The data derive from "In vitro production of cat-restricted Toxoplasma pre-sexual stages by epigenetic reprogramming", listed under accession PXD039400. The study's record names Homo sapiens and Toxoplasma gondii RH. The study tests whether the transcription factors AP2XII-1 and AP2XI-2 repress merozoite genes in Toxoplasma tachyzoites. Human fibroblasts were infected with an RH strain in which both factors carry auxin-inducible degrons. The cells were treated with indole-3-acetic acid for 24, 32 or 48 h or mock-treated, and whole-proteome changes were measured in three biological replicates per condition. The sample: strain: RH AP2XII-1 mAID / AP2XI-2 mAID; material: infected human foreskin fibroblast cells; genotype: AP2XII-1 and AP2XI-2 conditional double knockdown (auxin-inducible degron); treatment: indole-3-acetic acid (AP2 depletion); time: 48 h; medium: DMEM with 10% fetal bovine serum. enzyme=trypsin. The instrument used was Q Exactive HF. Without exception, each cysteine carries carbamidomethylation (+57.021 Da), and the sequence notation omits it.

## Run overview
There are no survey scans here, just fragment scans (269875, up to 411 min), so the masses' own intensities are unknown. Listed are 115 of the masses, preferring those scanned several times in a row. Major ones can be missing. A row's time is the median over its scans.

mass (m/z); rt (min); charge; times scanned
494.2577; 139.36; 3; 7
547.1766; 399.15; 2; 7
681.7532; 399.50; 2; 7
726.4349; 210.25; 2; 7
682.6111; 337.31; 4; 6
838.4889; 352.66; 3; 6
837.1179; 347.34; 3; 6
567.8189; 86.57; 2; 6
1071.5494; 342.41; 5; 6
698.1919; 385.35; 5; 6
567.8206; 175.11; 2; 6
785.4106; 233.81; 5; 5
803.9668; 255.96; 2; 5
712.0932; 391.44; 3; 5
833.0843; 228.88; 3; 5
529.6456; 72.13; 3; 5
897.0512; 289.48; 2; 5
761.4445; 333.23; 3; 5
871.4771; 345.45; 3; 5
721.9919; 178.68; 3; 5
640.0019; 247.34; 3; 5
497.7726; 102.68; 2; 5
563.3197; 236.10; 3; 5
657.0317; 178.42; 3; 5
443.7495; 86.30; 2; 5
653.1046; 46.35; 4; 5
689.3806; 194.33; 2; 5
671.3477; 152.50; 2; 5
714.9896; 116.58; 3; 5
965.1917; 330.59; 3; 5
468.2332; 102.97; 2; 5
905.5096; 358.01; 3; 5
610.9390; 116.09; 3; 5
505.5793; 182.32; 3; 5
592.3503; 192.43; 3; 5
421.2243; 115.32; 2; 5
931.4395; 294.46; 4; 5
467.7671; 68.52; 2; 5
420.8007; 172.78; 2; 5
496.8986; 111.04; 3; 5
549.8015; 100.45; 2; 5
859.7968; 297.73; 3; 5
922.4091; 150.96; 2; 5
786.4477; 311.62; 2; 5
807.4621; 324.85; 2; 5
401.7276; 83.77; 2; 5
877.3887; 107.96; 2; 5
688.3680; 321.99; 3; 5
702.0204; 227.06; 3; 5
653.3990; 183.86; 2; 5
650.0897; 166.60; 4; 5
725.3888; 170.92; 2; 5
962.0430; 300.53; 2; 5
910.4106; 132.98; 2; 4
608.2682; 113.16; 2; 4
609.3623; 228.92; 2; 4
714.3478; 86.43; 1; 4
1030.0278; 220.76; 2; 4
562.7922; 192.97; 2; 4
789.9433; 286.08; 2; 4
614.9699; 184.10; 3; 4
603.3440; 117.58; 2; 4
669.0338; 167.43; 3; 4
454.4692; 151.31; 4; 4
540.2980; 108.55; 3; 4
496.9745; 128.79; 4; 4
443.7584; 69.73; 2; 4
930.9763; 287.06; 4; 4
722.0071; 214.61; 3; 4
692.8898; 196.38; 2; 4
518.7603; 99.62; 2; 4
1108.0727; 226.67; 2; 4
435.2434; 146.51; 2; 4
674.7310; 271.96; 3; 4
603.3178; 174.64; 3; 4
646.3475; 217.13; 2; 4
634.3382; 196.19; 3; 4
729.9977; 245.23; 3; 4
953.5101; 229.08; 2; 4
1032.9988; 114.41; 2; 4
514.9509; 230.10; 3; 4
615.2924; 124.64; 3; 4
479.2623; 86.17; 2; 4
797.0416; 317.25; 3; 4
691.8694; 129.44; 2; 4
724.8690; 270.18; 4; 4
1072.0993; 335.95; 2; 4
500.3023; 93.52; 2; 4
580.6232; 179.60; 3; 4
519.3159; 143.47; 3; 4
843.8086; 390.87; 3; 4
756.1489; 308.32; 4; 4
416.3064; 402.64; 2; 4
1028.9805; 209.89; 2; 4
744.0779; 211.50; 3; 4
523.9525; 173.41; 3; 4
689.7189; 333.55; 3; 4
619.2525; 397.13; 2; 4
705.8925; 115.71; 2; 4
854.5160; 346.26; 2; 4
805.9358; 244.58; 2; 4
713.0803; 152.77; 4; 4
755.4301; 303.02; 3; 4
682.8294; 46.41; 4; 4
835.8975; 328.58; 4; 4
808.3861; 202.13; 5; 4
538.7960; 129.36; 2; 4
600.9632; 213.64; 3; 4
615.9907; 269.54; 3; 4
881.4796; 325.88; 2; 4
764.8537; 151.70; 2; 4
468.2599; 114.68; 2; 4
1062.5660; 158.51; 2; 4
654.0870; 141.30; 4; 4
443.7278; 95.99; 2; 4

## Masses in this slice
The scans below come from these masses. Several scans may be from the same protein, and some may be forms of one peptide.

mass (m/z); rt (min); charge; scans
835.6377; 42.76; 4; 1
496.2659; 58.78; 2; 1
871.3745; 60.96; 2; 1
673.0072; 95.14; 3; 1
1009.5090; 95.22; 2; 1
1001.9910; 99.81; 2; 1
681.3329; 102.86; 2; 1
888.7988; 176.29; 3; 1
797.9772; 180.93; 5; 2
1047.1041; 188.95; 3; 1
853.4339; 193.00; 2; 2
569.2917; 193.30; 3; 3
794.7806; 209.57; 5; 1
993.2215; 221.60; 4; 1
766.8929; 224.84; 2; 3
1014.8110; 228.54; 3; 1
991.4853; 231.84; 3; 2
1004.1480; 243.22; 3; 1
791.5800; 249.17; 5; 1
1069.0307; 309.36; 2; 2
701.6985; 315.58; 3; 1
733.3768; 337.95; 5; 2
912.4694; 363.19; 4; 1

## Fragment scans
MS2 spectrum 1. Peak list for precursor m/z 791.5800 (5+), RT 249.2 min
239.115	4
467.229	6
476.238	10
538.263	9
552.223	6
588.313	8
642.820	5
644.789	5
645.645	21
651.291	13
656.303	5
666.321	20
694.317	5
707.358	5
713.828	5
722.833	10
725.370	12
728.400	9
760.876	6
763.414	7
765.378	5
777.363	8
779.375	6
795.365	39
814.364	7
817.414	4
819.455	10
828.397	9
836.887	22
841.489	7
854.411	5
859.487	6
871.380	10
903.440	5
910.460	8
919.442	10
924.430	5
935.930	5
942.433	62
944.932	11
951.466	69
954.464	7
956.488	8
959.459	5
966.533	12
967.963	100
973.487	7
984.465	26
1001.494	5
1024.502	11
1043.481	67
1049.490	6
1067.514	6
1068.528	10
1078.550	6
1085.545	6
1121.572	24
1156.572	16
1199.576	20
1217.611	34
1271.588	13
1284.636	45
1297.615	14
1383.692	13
Matched peaks:
m/z 588.31: y5+
m/z 725.37: y6+ +H
m/z 854.41: y7+ +E
m/z 951.47: y8+ +P
m/z 476.24: y8++
m/z 1121.57: y10+ +GI
m/z 1284.64: y11+ +Y
m/z 642.82: y11++
m/z 1383.69: y12+ +V
m/z 760.88: y13++ +H
m/z 919.44: y16++ +GME
m/z 967.96: y17++ +P
m/z 645.65: y17+++
m/z 1024.50: y18++ +L
m/z 239.12: b2+ +TH
m/z 656.30: b6+
m/z 644.79: b12++
m/z 694.32: b13++ +V
m/z 722.83: b14++ +G
m/z 779.38: b15++ +L
m/z 836.89: b16++ +D
m/z 707.36: y6-H2O+
m/z 467.23: y8-H2O++
m/z 959.46: y17-NH3++
m/z 713.83: b14-H2O++
m/z 944.93: b18-H2O++
m/z 552.22: int. PGMEH
m/z 651.29: int. PGMEHV
Peptide call: THSDSKPYGPMSVGLDFSLPGMEHVYGIPEHADNLR (prob. 0.99)
From: Neutral alpha-glucosidase AB (GANAB, Q14697, Homo sapiens)
Looks chimeric with: EFIKDILNEDLTFEQAYER/3 at m/z 791.73, with y4+ 538.26, y5+ 666.32, y6+ 795.37, y7+ 942.43, y8+ 1043.48, y9+ 1156.57, b10+ 1217.61, y10+ 1271.59

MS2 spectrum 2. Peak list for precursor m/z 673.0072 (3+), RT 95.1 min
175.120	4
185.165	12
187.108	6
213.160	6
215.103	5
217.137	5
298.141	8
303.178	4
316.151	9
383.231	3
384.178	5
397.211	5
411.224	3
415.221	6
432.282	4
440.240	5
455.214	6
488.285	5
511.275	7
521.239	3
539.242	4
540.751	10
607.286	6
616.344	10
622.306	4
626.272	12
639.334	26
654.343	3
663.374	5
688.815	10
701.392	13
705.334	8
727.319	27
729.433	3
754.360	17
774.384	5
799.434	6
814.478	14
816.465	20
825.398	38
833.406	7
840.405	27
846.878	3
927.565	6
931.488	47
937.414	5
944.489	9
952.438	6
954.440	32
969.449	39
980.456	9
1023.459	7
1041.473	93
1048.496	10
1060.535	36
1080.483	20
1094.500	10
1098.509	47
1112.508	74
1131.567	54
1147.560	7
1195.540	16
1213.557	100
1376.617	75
Matched peaks:
m/z 175.12: y1+ +R
m/z 303.18: y2+ +Q
m/z 440.24: y3+ +H
m/z 511.28: y4+ +A
m/z 639.33: y5+ +Q
m/z 754.36: y6+ +D
m/z 825.40: y7+ +A
m/z 954.44: y8+ +E
m/z 1041.47: y9+ +S
m/z 521.24: y9++
m/z 1112.51: y10+ +A
m/z 1213.56: y11+ +T
m/z 607.29: y11++
m/z 1376.62: y12+ +Y
m/z 688.82: y12++
m/z 213.16: b2+ +VI
m/z 622.31: y5-NH3+
m/z 937.41: y8-NH3+
m/z 1023.46: y9-H2O+
m/z 1094.50: y10-H2O+
m/z 1195.54: y11-H2O+
m/z 185.17: a2+
m/z 298.14: int. LDS-H2O
m/z 316.15: int. LDS
Peptide call: VILDSIYTASEADQAHQR (prob. 0.99)
From: Quinone oxidoreductase (TGVEG_244870, V5B7Y3, Toxoplasma gondii)

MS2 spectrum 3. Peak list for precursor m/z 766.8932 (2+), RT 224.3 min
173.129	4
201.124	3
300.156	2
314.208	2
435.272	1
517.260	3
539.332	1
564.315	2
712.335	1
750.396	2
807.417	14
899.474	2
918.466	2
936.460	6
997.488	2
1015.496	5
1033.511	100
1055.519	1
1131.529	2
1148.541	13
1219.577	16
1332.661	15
Matched peaks:
m/z 435.27: y3+ +LFR
m/z 564.32: y4+ +E
m/z 750.40: y5+ +W
m/z 807.42: y6+ +G
m/z 936.46: y7+ +E
m/z 1033.51: y8+ +P
m/z 517.26: y8++
m/z 1148.54: y9+ +D
m/z 1219.58: y10+ +A
m/z 1332.66: y11+ +L
m/z 201.12: b2+ +TV
m/z 314.21: b3+ +L
m/z 1015.50: y8-H2O+
m/z 173.13: a2+
m/z 300.16: int. LAD
m/z 712.34: int. PEGWEL
Peptide call: TVLADPEGWELFR (prob. 0.99)
From: p97 (TGRH88_005760, O15644, Toxoplasma gondii)

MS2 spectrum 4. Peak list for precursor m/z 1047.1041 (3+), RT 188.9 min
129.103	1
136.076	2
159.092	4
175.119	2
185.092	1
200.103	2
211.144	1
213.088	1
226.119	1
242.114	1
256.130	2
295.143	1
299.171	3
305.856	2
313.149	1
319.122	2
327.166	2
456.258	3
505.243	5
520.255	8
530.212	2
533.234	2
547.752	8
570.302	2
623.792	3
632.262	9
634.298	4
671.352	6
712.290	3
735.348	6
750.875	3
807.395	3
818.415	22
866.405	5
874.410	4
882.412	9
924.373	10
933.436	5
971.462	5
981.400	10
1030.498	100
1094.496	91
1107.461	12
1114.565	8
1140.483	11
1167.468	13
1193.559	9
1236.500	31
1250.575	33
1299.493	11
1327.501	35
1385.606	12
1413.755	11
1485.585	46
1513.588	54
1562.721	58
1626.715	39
Matched peaks:
m/z 175.12: y1+ +R
m/z 520.26: y4+ +PTM[Oxidation]
m/z 634.30: y5+ +N
m/z 735.35: y6+ +T
m/z 882.41: y7+ +F
m/z 1094.50: y9+ +PD
m/z 547.75: y9++
m/z 1385.61: y12+ +AGY
m/z 1626.72: y15+ +PGS
m/z 632.26: b6+
m/z 924.37: b8+ +YE
m/z 981.40: b9+ +G
m/z 1167.47: b10+ +W
m/z 1327.50: b11+ +C
m/z 1513.59: b12+ +W
m/z 456.26: y4-CH4SO+
m/z 570.30: y5-CH4SO+
m/z 671.35: y6-CH4SO+
m/z 818.42: y7-CH4SO+
m/z 933.44: y8-CH4SO+
m/z 1030.50: y9-CH4SO+
m/z 1193.56: y10-CH4SO+
m/z 1250.58: y11-CH4SO+
m/z 1562.72: y15-CH4SO+
m/z 1485.59: a12+
m/z 185.09: int. PD-CO
m/z 213.09: int. PD
m/z 242.11: int. PGS
m/z 295.14: int. TNP-H2O
m/z 313.15: int. TNP
m/z 533.23: int. PGSAGY
m/z 136.08: immonium Y
m/z 159.09: immonium W
Peptide call: TRDGSDYEGWCWPGSAGYPDFTNPTM[Oxidation]R (prob. 0.99)
From: Neutral alpha-glucosidase AB (GANAB, Q14697, Homo sapiens)

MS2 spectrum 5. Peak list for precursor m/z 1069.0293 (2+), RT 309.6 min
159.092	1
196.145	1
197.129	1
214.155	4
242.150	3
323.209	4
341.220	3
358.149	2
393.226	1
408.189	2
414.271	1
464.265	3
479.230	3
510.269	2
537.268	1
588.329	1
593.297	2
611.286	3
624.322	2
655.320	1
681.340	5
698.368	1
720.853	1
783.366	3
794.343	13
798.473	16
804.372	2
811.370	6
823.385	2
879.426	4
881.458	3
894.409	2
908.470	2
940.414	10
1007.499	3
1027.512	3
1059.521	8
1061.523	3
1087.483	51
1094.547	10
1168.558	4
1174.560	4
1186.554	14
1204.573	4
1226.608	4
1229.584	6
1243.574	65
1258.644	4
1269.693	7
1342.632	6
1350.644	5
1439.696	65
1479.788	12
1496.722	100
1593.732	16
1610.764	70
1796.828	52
Matched peaks:
m/z 1168.56: y9+
m/z 1439.70: y12+ +ASL
m/z 1226.61: b11+
m/z 1496.72: b13+ +NR
m/z 894.41: y7-NH3+
m/z 1350.64: y11-H2O+
Peptide call: NPLEPFASLEQNREEAHR (prob. 0.60)
From: Protein Jade-1 (JADE1, Q6IE81, Homo sapiens), if the peptide is right

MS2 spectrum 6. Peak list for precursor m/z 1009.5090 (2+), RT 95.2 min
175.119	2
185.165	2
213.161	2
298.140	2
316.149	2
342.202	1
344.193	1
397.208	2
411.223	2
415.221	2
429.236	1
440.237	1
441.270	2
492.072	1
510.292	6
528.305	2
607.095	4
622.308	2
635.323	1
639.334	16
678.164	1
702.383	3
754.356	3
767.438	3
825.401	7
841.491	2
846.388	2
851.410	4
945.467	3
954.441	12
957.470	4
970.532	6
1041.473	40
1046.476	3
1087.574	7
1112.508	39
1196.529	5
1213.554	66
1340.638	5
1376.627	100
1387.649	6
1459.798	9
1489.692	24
Matched peaks:
m/z 175.12: y1+ +R
m/z 440.24: y3+ +HQ
m/z 639.33: y5+ +QA
m/z 754.36: y6+ +D
m/z 825.40: y7+ +A
m/z 954.44: y8+ +E
m/z 1041.47: y9+ +S
m/z 1112.51: y10+ +A
m/z 1213.55: y11+ +T
m/z 1376.63: y12+ +Y
m/z 1489.69: y13+ +I
m/z 846.39: y15++ +DS
m/z 213.16: b2+ +VI
m/z 441.27: b4+ +LD
m/z 528.31: b5+ +S
m/z 622.31: y5-NH3+
m/z 1196.53: y11-NH3+
m/z 510.29: b5-H2O+
m/z 185.17: a2+
m/z 298.14: int. LDS-H2O
m/z 316.15: int. LDS
m/z 342.20: int. ILD
m/z 429.24: int. ILDS
Peptide call: VILDSIYTASEADQAHQR with an M+1 precursor (prob. 0.99)
From: Quinone oxidoreductase (TGVEG_244870, V5B7Y3, Toxoplasma gondii)

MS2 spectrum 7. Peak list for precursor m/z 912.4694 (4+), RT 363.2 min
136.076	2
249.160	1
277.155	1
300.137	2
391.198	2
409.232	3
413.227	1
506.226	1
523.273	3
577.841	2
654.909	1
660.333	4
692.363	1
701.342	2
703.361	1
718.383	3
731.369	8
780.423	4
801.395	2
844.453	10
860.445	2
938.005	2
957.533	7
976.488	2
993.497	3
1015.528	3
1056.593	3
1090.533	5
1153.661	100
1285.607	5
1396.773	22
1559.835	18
Matched peaks:
m/z 409.23: y3+ +PHR
m/z 523.27: y4+ +N
m/z 660.33: y5+ +H
m/z 731.37: y6+ +A
m/z 844.45: y7+ +L
m/z 957.53: y8+ +L
m/z 1056.59: y9+ +V
m/z 1153.66: y10+ +P
m/z 1396.77: y13+ +GSV
m/z 1559.84: y14+ +Y
m/z 780.42: y14++
m/z 938.01: y17++ +MAL
m/z 277.16: b2+ +LY
m/z 391.20: b3+ +N
m/z 718.38: b6+ +LDV
m/z 993.50: b8+ +FQ
m/z 1285.61: b10+ +YE
m/z 701.34: b6-NH3+
m/z 976.49: b8-NH3+
m/z 249.16: a2+
m/z 300.14: int. PMA
m/z 506.23: int. YNLD
m/z 136.08: immonium Y
Peptide call: LYNLDVFQYELYNPMALYGSVPVLLAHNPHR (prob. 0.99)
From: Neutral alpha-glucosidase AB (GANAB, Q14697, Homo sapiens)

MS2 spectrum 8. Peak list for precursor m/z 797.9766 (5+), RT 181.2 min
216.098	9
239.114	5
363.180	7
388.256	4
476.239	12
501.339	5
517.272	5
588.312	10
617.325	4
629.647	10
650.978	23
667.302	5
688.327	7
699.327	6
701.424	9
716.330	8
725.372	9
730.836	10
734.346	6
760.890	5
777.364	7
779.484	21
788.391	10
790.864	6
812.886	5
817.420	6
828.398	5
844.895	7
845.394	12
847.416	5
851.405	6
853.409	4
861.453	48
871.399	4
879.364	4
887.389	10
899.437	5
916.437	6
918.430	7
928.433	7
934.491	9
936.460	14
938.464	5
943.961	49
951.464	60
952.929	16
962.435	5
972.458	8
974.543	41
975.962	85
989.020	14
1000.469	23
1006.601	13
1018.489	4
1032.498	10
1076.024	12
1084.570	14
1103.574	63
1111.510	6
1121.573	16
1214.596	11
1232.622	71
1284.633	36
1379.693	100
Compared with scan 1, the neutral mass is about 31.98 Da heavier. Shared peaks include scan 1's b2+, y5+, y6+, y8+, y8++, y10+, y11+ and y13++.
Matched peaks:
m/z 517.27: y4+
m/z 588.31: y5+ +A
m/z 725.37: y6+ +H
m/z 951.46: y8+ +PE
m/z 476.24: y8++
m/z 1121.57: y10+ +GI
m/z 1284.63: y11+ +Y
m/z 760.89: y13++ +HV
m/z 975.96: y17++
m/z 650.98: y17+++
m/z 1032.50: y18++ +L
m/z 1076.02: y19++ +S
m/z 239.11: b2+ +TH
m/z 730.84: b14++
m/z 844.90: b16++ +LD
m/z 918.43: b17++ +F
m/z 1018.49: b19++ +SL
m/z 1103.57: y10-H2O+
m/z 943.96: y17-CH4SO++
m/z 952.93: b18-H2O++
m/z 845.39: b16++ iso1
Peptide call: THSDSKPYGPM[Oxidation]SVGLDFSLPGM[Oxidation]EHVYGIPEHADNLR (prob. 0.90)
From: Neutral alpha-glucosidase AB (GANAB, Q14697, Homo sapiens)
Looks chimeric with: SQFEELCAELLQK/2 at m/z 797.89, with b2+ 216.10, y3+ 388.26, y4+ 501.34, y6+ 701.42, y7+ 861.45, y8+ 974.54, y10+ 1232.62, y11+ 1379.69

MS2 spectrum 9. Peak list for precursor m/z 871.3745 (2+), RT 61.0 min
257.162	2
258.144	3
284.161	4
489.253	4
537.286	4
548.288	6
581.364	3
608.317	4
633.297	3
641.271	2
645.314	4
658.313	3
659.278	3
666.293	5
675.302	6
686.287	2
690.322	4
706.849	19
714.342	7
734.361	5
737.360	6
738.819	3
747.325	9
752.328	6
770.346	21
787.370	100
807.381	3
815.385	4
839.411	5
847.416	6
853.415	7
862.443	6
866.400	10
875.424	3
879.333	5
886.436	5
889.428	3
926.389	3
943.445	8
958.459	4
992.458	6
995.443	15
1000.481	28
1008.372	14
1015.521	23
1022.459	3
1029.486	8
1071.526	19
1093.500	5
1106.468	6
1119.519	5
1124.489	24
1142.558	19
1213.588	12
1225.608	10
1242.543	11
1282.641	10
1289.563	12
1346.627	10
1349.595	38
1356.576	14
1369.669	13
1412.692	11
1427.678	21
Matched peaks:
m/z 548.29: y4+
m/z 734.36: y5+ +W
m/z 992.46: y7+ +EE
m/z 1242.54: y9+ +SY
m/z 1356.58: y10+ +N
m/z 747.33: y11++ +H
m/z 879.33: b7+
m/z 1008.37: b8+ +E
m/z 257.16: y2-H2O+
m/z 258.14: y2-NH3+
m/z 738.82: y11-NH3++
m/z 686.29: b6-CH4SO+
Peptide call: M[Oxidation]THNSYEEWCIQK (prob. 0.90)
From: p97 (TGRH88_005760, O15644, Toxoplasma gondii)

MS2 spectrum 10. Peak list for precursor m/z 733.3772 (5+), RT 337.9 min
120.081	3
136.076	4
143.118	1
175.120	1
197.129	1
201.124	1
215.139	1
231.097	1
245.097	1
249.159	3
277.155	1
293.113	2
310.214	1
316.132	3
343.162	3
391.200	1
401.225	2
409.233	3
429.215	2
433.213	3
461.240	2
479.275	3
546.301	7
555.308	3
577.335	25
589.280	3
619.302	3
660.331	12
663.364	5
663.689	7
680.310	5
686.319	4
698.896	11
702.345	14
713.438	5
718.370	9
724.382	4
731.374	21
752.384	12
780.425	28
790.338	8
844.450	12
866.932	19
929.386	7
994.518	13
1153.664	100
Relative to scan 7, this peptide measures about 16.00 Da heavier. The peaks in common include scan 7's b3+, b6+, y3+, y5+, y6+, y7+, y10+ and y14++.
Matched peaks:
m/z 175.12: y1+ +R
m/z 409.23: y3+ +PH
m/z 660.33: y5+ +HN
m/z 731.37: y6+ +A
m/z 844.45: y7+ +L
m/z 479.28: y8++ +L
m/z 1153.66: y10+ +PV
m/z 577.34: y10++
m/z 698.90: y13++ +GSV
m/z 780.43: y14++ +Y
m/z 994.52: y18++
m/z 663.36: y18+++
m/z 277.16: b2+ +LY
m/z 391.20: b3+ +N
m/z 619.30: b5+ +LD
m/z 718.37: b6+ +V
m/z 249.16: a2+
m/z 197.13: int. VP
m/z 245.10: int. PM[Oxidation]
m/z 293.11: int. YE
m/z 310.21: int. PVL
m/z 316.13: int. PM[Oxidation]A
m/z 343.16: int. NLD
m/z 429.22: int. PM[Oxidation]AL
m/z 120.08: immonium F
m/z 136.08: immonium Y
Peptide call: LYNLDVFQYELYNPM[Oxidation]ALYGSVPVLLAHNPHR (prob. 0.90)
From: Neutral alpha-glucosidase AB (GANAB, Q14697, Homo sapiens)

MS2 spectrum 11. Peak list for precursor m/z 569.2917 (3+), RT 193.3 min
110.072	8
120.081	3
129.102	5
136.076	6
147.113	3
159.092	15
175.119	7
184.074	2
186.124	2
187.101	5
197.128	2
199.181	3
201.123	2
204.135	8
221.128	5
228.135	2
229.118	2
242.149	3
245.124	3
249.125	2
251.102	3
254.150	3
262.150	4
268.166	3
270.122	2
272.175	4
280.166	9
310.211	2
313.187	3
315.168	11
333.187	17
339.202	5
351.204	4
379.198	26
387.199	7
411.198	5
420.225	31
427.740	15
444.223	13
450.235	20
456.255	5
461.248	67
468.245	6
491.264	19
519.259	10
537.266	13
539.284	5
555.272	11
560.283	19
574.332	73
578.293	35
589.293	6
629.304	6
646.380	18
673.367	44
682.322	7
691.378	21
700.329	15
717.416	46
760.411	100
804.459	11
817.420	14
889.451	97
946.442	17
Matched peaks:
m/z 175.12: y1+ +R
m/z 262.15: y2+ +S
m/z 333.19: y3+ +A
m/z 461.25: y4+ +Q
m/z 574.33: y5+ +L
m/z 760.41: y6+ +W
m/z 889.45: y7+ +E
m/z 468.25: b5+
m/z 555.27: b6+ +S
m/z 817.42: b8+ +YV
m/z 946.44: b9+ +E
m/z 245.12: y2-NH3+
m/z 444.22: y4-NH3+
m/z 379.20: b4-H2O+
m/z 450.24: b5-H2O+
m/z 537.27: b6-H2O+
m/z 700.33: b7-H2O+
m/z 197.13: int. PV
m/z 201.12: int. VE-CO
m/z 229.12: int. VE
m/z 242.15: int. LQ
m/z 251.10: int. SY
m/z 268.17: int. PVA
m/z 313.19: int. LQA
m/z 339.20: int. PVAA
m/z 136.08: immonium Y
m/z 159.09: immonium W
Peptide call: EPVAASYVEWLQASR (prob. 0.99)
From: p97 (TGRH88_005760, O15644, Toxoplasma gondii)

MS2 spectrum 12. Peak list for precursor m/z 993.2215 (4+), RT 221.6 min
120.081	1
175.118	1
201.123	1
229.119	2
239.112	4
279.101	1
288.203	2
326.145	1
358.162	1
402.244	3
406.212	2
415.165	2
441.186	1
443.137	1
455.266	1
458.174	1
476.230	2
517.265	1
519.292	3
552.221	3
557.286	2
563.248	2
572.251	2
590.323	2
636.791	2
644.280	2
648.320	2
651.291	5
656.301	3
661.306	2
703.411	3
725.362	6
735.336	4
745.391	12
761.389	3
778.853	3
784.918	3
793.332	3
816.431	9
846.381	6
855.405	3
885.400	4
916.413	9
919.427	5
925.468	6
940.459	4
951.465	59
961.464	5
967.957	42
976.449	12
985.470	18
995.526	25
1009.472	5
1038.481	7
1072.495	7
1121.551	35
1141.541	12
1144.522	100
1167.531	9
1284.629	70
Against scan 8, this peptide measures about 15.99 Da lighter. Recurring here: that scan's b2+, y4+, y6+, y8+, y8++, y10+ and y11+. Moved by the same mass, divided by the ion's charge: scan 8's y17++ to 967.96.
Matched peaks:
m/z 175.12: y1+ +R
m/z 288.20: y2+ +L
m/z 402.24: y3+ +N
m/z 517.27: y4+ +D
m/z 725.36: y6+ +HA
m/z 951.47: y8+ +PE
m/z 476.23: y8++
m/z 1121.55: y10+ +GI
m/z 1284.63: y11+ +Y
m/z 919.43: y16++
m/z 967.96: y17++ +P
m/z 1141.54: y20++ +FSL
m/z 239.11: b2+ +TH
m/z 326.15: b3+ +S
m/z 656.30: b6+ +DSK
m/z 916.41: b8+ +PY
m/z 735.34: b7-H2O+
m/z 644.28: b12-NH3++
m/z 778.85: b15-NH3++
m/z 1009.47: b19-H2O++
m/z 201.12: int. SL
m/z 229.12: int. LD
m/z 415.17: int. PGME
m/z 552.22: int. PGMEH
m/z 651.29: int. PGMEHV
m/z 120.08: immonium F
Peptide call: THSDSKPYGPM[Oxidation]SVGLDFSLPGMEHVYGIPEHADNLR (prob. 0.90)
From: Neutral alpha-glucosidase AB (GANAB, Q14697, Homo sapiens)

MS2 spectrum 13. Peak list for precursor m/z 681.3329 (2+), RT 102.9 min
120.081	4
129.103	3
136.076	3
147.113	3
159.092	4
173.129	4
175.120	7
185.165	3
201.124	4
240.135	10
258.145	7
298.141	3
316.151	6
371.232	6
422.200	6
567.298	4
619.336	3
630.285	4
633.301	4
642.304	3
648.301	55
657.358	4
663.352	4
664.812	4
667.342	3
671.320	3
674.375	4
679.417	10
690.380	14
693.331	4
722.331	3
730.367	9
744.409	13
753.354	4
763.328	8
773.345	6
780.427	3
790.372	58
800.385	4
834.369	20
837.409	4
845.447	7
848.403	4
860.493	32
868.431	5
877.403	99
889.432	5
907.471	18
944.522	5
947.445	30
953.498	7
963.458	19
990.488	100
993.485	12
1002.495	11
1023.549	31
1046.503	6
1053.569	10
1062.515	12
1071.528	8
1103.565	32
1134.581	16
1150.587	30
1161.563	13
Matched peaks:
m/z 147.11: y1+ +K
m/z 422.20: y3+ +GW[Dioxidation]
m/z 648.30: y5+ +PE
m/z 763.33: y6+ +D
m/z 834.37: y7+ +A
m/z 947.45: y8+ +L
m/z 1046.50: y9+ +V
m/z 1161.56: y10+ +D
m/z 201.12: b2+ +LS
m/z 316.15: b3+ +D
m/z 129.10: y1-H2O+
m/z 630.29: y5-H2O+
m/z 298.14: b3-H2O+
m/z 173.13: a2+
m/z 159.09: immonium W
Peptide call: LSDVLADPEGW[Dioxidation]K (prob. 0.90)
From: p97 (TGRH88_005760, O15644, Toxoplasma gondii)

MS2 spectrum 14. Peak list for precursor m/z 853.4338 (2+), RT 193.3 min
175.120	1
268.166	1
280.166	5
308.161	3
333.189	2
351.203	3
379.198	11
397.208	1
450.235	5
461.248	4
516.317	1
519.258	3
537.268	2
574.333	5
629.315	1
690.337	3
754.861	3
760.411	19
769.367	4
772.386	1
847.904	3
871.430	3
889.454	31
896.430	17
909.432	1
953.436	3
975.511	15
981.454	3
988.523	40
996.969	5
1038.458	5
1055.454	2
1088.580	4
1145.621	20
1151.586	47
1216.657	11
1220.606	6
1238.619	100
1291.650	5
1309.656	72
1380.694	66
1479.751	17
The same neutral mass as scan 11, at another charge and at about the same time. Recurring here: that scan's y1+, y3+, y4+, y5+, y6+ and y7+.
Matched peaks:
m/z 175.12: y1+ +R
m/z 333.19: y3+ +AS
m/z 461.25: y4+ +Q
m/z 574.33: y5+ +L
m/z 760.41: y6+ +W
m/z 889.45: y7+ +E
m/z 988.52: y8+ +V
m/z 1151.59: y9+ +Y
m/z 1238.62: y10+ +S
m/z 1309.66: y11+ +A
m/z 1380.69: y12+ +A
m/z 1479.75: y13+ +V
m/z 397.21: b4+
m/z 1220.61: y10-H2O+
m/z 1291.65: y11-H2O+
m/z 308.16: b3-H2O+
m/z 379.20: b4-H2O+
m/z 450.24: b5-H2O+
m/z 537.27: b6-H2O+
m/z 268.17: int. PVA
Peptide call: EPVAASYVEWLQASR (prob. 0.99)
From: p97 (TGRH88_005760, O15644, Toxoplasma gondii)

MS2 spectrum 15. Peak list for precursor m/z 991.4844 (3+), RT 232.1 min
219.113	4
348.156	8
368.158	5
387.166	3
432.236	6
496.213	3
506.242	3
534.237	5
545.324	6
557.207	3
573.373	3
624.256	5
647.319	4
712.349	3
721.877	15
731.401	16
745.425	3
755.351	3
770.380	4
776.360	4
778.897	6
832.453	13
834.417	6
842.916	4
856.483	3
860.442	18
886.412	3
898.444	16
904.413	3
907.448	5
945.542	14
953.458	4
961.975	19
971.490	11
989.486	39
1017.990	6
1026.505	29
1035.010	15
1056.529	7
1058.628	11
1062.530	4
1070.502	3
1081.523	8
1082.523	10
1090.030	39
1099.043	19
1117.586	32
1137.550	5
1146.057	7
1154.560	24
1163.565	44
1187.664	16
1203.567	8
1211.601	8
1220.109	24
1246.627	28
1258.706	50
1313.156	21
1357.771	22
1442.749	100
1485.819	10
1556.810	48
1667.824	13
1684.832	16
Matched peaks:
m/z 432.24: y3+ +AWR
m/z 545.32: y4+ +L
m/z 731.40: y5+ +W
m/z 860.44: y6+ +E
m/z 989.49: y7+ +E
m/z 1117.59: y8+ +K
m/z 1246.63: y9+ +E
m/z 1442.75: y11+ +PV
m/z 721.88: y11++
m/z 778.90: y12++ +N
m/z 1684.83: y13+ +Q
m/z 1035.01: y16++ +QQQ
m/z 1099.04: y17++ +Q
m/z 1163.57: y18++ +E
m/z 1220.11: y19++ +L
m/z 1313.16: y20++ +W
m/z 219.11: b2+ +FA
m/z 348.16: b3+ +E
m/z 534.24: b4+ +W
m/z 647.32: b5+ +L
m/z 776.36: b6+ +E
m/z 904.41: b7+ +Q
m/z 770.38: y12-NH3++
m/z 1667.82: y13-NH3+
m/z 834.42: y13-NH3++
m/z 898.44: y14-NH3++
m/z 961.98: y15-H2O++
m/z 1026.51: y16-NH3++
m/z 1090.03: y17-H2O++
m/z 1154.56: y18-H2O++
m/z 1211.60: y19-NH3++
m/z 886.41: b7-H2O+
m/z 506.24: a4+
m/z 387.17: int. AEW
m/z 712.35: int. PVEKEE
Peptide call: FAEWLEQQQQQNPVEKEEWLAWR (prob. 0.99)
From: p97 (TGRH88_005760, O15644, Toxoplasma gondii)

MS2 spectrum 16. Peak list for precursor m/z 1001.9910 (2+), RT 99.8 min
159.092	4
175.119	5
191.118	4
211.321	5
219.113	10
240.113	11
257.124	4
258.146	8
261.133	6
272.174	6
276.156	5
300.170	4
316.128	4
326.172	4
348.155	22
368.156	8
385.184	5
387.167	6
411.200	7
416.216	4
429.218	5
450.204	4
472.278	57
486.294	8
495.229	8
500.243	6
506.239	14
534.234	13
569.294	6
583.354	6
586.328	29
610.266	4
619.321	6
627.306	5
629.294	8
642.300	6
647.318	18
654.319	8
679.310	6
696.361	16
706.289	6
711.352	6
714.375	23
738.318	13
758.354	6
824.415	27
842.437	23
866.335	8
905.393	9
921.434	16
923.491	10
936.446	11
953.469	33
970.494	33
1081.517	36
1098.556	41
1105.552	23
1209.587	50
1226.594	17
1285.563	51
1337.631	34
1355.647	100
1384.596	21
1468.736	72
Matched peaks:
m/z 276.16: y2+ +EK
m/z 472.28: y4+ +PV
m/z 714.38: y6+ +QN
m/z 842.44: y7+ +Q
m/z 970.49: y8+ +Q
m/z 1098.56: y9+ +Q
m/z 1355.65: y11+ +EQ
m/z 1468.74: y12+ +L
m/z 219.11: b2+ +FA
m/z 348.16: b3+ +E
m/z 534.23: b4+ +W
m/z 647.32: b5+ +L
m/z 258.15: y2-H2O+
m/z 569.29: y5-NH3+
m/z 696.36: y6-H2O+
m/z 953.47: y8-NH3+
m/z 1081.52: y9-NH3+
m/z 1209.59: y10-NH3+
m/z 1337.63: y11-H2O+
m/z 758.35: b6-H2O+
m/z 191.12: a2+
m/z 506.24: a4+
m/z 619.32: a5+
m/z 257.12: int. QQ
m/z 272.17: int. WL-CO
m/z 300.17: int. WL
m/z 316.13: int. EW
m/z 326.17: int. PVE
m/z 385.18: int. QQQ
m/z 387.17: int. AEW
m/z 159.09: immonium W
Peptide call: FAEWLEQQQQQNPVEK with an M+1 precursor (prob. 0.99)
From: p97 (TGRH88_005760, O15644, Toxoplasma gondii)

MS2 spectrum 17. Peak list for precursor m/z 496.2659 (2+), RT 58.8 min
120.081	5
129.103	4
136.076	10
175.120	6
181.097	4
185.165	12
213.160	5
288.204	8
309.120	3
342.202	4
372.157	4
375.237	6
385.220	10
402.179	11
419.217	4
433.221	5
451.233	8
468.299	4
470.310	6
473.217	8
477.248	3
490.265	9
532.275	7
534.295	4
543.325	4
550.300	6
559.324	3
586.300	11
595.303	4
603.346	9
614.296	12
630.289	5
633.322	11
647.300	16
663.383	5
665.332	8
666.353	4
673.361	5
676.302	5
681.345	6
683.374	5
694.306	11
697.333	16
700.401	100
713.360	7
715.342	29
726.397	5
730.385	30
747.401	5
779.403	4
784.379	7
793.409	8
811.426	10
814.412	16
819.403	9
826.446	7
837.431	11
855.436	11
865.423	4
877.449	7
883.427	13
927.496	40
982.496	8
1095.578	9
Matched peaks:
m/z 175.12: y1+ +R
m/z 288.20: y2+ +I
m/z 375.24: y3+ +S
m/z 490.27: y4+ +D
m/z 603.35: y5+ +I
m/z 700.40: y6+ +P
m/z 683.37: y6-NH3+
m/z 811.43: y7-NH3+
m/z 372.16: b3-NH3+
m/z 136.08: immonium Y
Peptide call: YQPIDSIR (prob. 0.99)
From: Anoctamin-10 (ANO10, Q9NW15, Homo sapiens)

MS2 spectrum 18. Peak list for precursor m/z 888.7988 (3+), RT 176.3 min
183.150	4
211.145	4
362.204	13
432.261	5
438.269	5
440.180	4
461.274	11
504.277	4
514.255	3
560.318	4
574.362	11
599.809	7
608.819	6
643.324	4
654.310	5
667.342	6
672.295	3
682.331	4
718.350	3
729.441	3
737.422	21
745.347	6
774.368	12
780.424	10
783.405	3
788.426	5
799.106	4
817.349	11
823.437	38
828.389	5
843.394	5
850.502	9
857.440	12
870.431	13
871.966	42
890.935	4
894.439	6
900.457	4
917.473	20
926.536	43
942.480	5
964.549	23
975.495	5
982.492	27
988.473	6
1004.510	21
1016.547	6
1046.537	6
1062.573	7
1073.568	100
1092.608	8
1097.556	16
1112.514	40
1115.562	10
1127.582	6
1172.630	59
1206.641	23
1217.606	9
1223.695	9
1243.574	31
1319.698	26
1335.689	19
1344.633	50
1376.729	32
Matched peaks:
m/z 362.20: y4+
m/z 461.27: y5+ +V
m/z 574.36: y6+ +L
m/z 737.42: y7+ +Y
m/z 850.50: y8+ +L
m/z 964.55: y9+ +N
m/z 1092.61: y10+ +Q
m/z 1206.64: y11+ +N
m/z 1335.69: y12+ +E
m/z 211.15: b2+ +PL
m/z 438.27: b4+ +LN
m/z 729.44: b6+ +KY
m/z 1115.56: b9+ +EQE
m/z 608.82: b10++ +T
m/z 1097.56: b9-H2O+
m/z 599.81: b10-H2O++
m/z 183.15: a2+
Peptide call: PLLNKYEQETLENQNLYLVGASK (prob. 0.99)
From: Anoctamin-10 (ANO10, Q9NW15, Homo sapiens)

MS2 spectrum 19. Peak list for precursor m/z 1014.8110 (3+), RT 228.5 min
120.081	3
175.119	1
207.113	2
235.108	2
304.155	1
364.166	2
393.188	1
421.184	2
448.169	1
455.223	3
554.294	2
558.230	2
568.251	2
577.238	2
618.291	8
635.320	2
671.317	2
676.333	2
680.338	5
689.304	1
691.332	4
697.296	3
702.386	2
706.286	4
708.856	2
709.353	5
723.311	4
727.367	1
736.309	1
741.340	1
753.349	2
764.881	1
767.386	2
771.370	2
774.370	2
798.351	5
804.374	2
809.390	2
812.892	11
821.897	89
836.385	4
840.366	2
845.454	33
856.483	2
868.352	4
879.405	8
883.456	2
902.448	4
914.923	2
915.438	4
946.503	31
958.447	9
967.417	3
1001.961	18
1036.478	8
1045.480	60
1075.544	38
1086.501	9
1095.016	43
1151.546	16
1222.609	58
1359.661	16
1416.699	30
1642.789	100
Matched peaks:
m/z 175.12: y1+ +R
m/z 635.32: y4+ +W[Dioxidation]IE
m/z 845.45: y6+ +PI
m/z 946.50: y7+ +T
m/z 1075.54: y8+ +E
m/z 1222.61: y9+ +F
m/z 1359.66: y10+ +H
m/z 680.34: y10++
m/z 1416.70: y11+ +G
m/z 708.86: y11++
m/z 1642.79: y13+ +PE
m/z 821.90: y13++
m/z 879.41: y14++ +D
m/z 914.92: y15++ +A
m/z 958.45: y16++ +S
m/z 1001.96: y17++ +S
m/z 1045.48: y18++ +S
m/z 1095.02: y19++ +V
m/z 1151.55: y20++ +L
m/z 235.11: b2+ +FS
m/z 618.29: y4-NH3+
m/z 812.89: y13-H2O++
m/z 1036.48: y18-H2O++
m/z 1086.50: y19-NH3++
m/z 364.17: b3-H2O+
m/z 723.31: b7-H2O+
m/z 836.39: b8-H2O+
m/z 207.11: a2+
m/z 421.18: int. PEGH
m/z 568.25: int. PEGHF
m/z 697.30: int. PEGHFE
m/z 120.08: immonium F
Peptide call: FSFSGNTLVSSSADPEGHFETPIW[Dioxidation]IER (prob. 0.85)
From: Neutral alpha-glucosidase AB (GANAB, Q14697, Homo sapiens)

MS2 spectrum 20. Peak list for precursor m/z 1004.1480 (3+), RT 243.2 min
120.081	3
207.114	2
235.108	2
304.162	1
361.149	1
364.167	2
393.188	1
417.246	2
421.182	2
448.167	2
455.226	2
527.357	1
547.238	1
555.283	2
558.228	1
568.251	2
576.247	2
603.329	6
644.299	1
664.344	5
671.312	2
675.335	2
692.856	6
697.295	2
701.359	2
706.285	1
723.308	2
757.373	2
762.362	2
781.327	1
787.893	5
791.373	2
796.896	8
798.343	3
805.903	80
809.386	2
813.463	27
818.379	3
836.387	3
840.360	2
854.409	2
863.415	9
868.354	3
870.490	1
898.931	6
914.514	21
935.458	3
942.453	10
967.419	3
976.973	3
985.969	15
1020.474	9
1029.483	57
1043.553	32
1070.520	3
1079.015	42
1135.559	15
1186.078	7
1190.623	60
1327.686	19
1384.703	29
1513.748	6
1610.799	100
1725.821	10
Compared with scan 19, this peptide measures about 31.99 Da lighter. Shared peaks include scan 19's b2+. Shifted by that mass: scan 19's y4+ to 603.33, y6+ to 813.46, y7+ to 914.51, y8+ to 1043.55, y9+ to 1190.62.
Matched peaks:
m/z 304.16: y2+ +ER
m/z 417.25: y3+ +I
m/z 603.33: y4+ +W
m/z 813.46: y6+ +PI
m/z 914.51: y7+ +T
m/z 1043.55: y8+ +E
m/z 1190.62: y9+ +F
m/z 1327.69: y10+ +H
m/z 664.34: y10++
m/z 1384.70: y11+ +G
m/z 692.86: y11++
m/z 1513.75: y12+ +E
m/z 757.37: y12++
m/z 1610.80: y13+ +P
m/z 805.90: y13++
m/z 1725.82: y14+ +D
m/z 863.42: y14++
m/z 898.93: y15++ +A
m/z 942.45: y16++ +S
m/z 985.97: y17++ +S
m/z 1029.48: y18++ +S
m/z 1079.02: y19++ +V
m/z 1135.56: y20++ +L
m/z 1186.08: y21++ +T
m/z 235.11: b2+ +FS
m/z 854.41: b8+
m/z 796.90: y13-H2O++
m/z 1020.47: y18-H2O++
m/z 364.17: b3-H2O+
m/z 723.31: b7-H2O+
m/z 935.46: b9-H2O+
m/z 207.11: a2+
m/z 421.18: int. PEGH
m/z 568.25: int. PEGHF
m/z 697.30: int. PEGHFE
m/z 120.08: immonium F
Peptide call: FSFSGNTLVSSSADPEGHFETPIWIER (prob. 0.99)
From: Neutral alpha-glucosidase AB (GANAB, Q14697, Homo sapiens)

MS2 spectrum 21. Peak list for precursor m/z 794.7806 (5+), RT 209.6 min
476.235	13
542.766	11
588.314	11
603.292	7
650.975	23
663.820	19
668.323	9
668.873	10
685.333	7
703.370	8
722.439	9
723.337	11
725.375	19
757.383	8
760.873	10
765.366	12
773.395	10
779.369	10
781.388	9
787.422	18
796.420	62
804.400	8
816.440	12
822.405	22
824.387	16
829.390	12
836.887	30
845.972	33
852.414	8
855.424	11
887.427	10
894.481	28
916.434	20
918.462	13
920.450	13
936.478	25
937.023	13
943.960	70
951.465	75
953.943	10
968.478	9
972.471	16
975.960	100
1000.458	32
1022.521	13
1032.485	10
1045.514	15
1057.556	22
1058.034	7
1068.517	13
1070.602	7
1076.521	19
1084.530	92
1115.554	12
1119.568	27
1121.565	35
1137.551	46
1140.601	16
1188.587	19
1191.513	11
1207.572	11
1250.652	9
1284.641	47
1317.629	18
Same neutral mass as scan 12, in a different charge state, but 12 min earlier. A modification may sit on another residue here, which would move the fragments between the two sites. The peaks in common include that scan's y6+, y8+, y8++, y10+ and y11+.
Matched peaks:
m/z 588.31: y5+
m/z 725.38: y6+ +H
m/z 951.47: y8+ +PE
m/z 476.24: y8++
m/z 1121.57: y10+ +GI
m/z 1284.64: y11+ +Y
m/z 760.87: y13++ +HV
m/z 975.96: y17++
m/z 650.98: y17+++
m/z 1032.49: y18++ +L
m/z 779.37: b15++
m/z 836.89: b16++ +D
m/z 953.94: b18++ +FS
m/z 943.96: y17-CH4SO++
Peptide call: THSDSKPYGPMSVGLDFSLPGM[Oxidation]EHVYGIPEHADNLR (prob. 0.90)
From: Neutral alpha-glucosidase AB (GANAB, Q14697, Homo sapiens)

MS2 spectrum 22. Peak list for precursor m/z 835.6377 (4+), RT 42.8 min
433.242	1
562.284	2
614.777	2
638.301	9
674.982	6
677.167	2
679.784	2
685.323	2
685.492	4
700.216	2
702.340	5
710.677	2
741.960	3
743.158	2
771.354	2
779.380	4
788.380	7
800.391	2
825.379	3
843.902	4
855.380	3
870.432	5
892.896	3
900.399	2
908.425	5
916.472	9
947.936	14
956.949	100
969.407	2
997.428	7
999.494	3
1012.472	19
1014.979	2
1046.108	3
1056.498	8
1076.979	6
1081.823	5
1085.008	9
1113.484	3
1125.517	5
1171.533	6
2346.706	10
Matched peaks:
m/z 433.24: y4+
m/z 562.28: y5+ +E
m/z 788.38: y7+ +PE
m/z 916.47: y8+ +K
m/z 779.38: y14++
m/z 843.90: y15++ +E
m/z 908.43: y16++ +E
m/z 956.95: y17++ +P
m/z 638.30: y17+++
m/z 1085.01: y20++ +GAQ
m/z 702.34: b7+
m/z 870.43: b9+ +PA
m/z 1056.50: b11+ +EG
m/z 1171.53: b12+ +D
m/z 614.78: b13++ +G
m/z 771.35: y7-NH3+
m/z 947.94: y17-H2O++
m/z 1012.47: y18-NH3++
m/z 685.32: b7-NH3+
Peptide call: VSQGSKDPAEGDGAQPEETPRDGDKPEETQGK (prob. 0.90)
From: Neutral alpha-glucosidase AB (GANAB, Q14697, Homo sapiens)

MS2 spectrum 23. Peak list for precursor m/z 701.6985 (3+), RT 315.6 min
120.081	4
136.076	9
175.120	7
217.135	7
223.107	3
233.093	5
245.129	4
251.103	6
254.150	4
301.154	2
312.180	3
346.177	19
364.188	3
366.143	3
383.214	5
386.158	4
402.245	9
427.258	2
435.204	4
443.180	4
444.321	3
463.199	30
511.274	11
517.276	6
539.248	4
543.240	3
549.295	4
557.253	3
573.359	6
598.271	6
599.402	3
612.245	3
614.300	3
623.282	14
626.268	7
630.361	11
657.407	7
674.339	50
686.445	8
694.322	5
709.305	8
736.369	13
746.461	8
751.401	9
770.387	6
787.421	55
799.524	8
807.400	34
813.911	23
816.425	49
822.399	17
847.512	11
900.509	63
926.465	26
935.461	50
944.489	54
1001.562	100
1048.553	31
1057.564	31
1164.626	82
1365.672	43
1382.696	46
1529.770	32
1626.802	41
Matched peaks:
m/z 175.12: y1+ +R
m/z 312.18: y2+ +H
m/z 383.21: y3+ +A
m/z 511.27: y4+ +Q
m/z 674.34: y5+ +Y
m/z 787.42: y6+ +L
m/z 900.51: y7+ +L
m/z 1001.56: y8+ +T
m/z 1164.63: y9+ +Y
m/z 1382.70: y10+ +W[Dioxidation]
m/z 1529.77: y11+ +F
m/z 1626.80: y12+ +P
m/z 813.91: y12++
m/z 251.10: b2+ +YS
m/z 364.19: b3+ +L
m/z 770.39: y6-NH3+
m/z 1365.67: y10-NH3+
m/z 233.09: b2-H2O+
m/z 346.18: b3-H2O+
m/z 223.11: a2+
m/z 217.14: int. PF-CO
m/z 245.13: int. PF
m/z 366.14: int. FW[Dioxidation]
m/z 463.20: int. PFW[Dioxidation]
m/z 120.08: immonium F
m/z 136.08: immonium Y
Peptide call: YSLLPFW[Dioxidation]YTLLYQAHR (prob. 0.90)
From: Neutral alpha-glucosidase AB (GANAB, Q14697, Homo sapiens)

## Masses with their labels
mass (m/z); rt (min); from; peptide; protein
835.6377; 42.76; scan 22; VSQGSKDPAEGDGAQPEETPRDGDKPEETQGK; GANAB
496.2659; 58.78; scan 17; YQPIDSIR; ANO10
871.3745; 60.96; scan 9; M[Oxidation]THNSYEEWCIQK; p97 (O15644)
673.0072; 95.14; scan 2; VILDSIYTASEADQAHQR; Quinone oxidoreductase (V5B7Y3)
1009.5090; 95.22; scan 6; VILDSIYTASEADQAHQR with an M+1 precursor; Quinone oxidoreductase (V5B7Y3)
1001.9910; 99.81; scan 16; FAEWLEQQQQQNPVEK with an M+1 precursor; p97 (O15644)
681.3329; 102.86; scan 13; LSDVLADPEGW[Dioxidation]K; p97 (O15644)
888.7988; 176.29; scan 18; PLLNKYEQETLENQNLYLVGASK; ANO10
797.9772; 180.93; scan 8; THSDSKPYGPM[Oxidation]SVGLDFSLPGM[Oxidation]EHVYGIPEHADNLR; GANAB
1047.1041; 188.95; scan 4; TRDGSDYEGWCWPGSAGYPDFTNPTM[Oxidation]R; GANAB
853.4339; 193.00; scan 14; EPVAASYVEWLQASR; p97 (O15644)
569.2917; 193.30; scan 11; EPVAASYVEWLQASR; p97 (O15644)
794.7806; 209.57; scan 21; THSDSKPYGPMSVGLDFSLPGM[Oxidation]EHVYGIPEHADNLR; GANAB
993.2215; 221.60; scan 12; THSDSKPYGPM[Oxidation]SVGLDFSLPGMEHVYGIPEHADNLR; GANAB
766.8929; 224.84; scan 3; TVLADPEGWELFR; p97 (O15644)
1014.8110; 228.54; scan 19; FSFSGNTLVSSSADPEGHFETPIW[Dioxidation]IER; GANAB
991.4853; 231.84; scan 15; FAEWLEQQQQQNPVEKEEWLAWR; p97 (O15644)
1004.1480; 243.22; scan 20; FSFSGNTLVSSSADPEGHFETPIWIER; GANAB
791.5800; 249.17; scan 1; THSDSKPYGPMSVGLDFSLPGMEHVYGIPEHADNLR; GANAB
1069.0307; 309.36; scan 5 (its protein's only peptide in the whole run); NPLEPFASLEQNREEAHR (uncertain); JADE1, if the peptide is right (rests on one peptide)
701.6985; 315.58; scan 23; YSLLPFW[Dioxidation]YTLLYQAHR; GANAB
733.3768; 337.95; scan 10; LYNLDVFQYELYNPM[Oxidation]ALYGSVPVLLAHNPHR; GANAB
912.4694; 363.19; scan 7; LYNLDVFQYELYNPMALYGSVPVLLAHNPHR; GANAB

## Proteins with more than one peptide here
- Scans 1, 4, 7, 8, 10, 12, 19, 20, 21, 22 and 23: 6 peptides of Neutral alpha-glucosidase AB (GANAB, Q14697, Homo sapiens). These scans cover residues 186-217, 232-267, 279-309, 492-518, 705-720 and 865-891 of its 944 residues.
- Scans 3, 9, 11, 13, 14, 15 and 16: 6 peptides of p97 (TGRH88_005760, O15644, Toxoplasma gondii). These scans cover residues 745-757, 776-788, 802-824, 831-842 and 853-867 of its 877 residues.
- Scans 17 and 18: 2 peptides of Anoctamin-10 (ANO10, Q9NW15, Homo sapiens). These scans cover residues 54-76 and 194-201 of its 660 residues.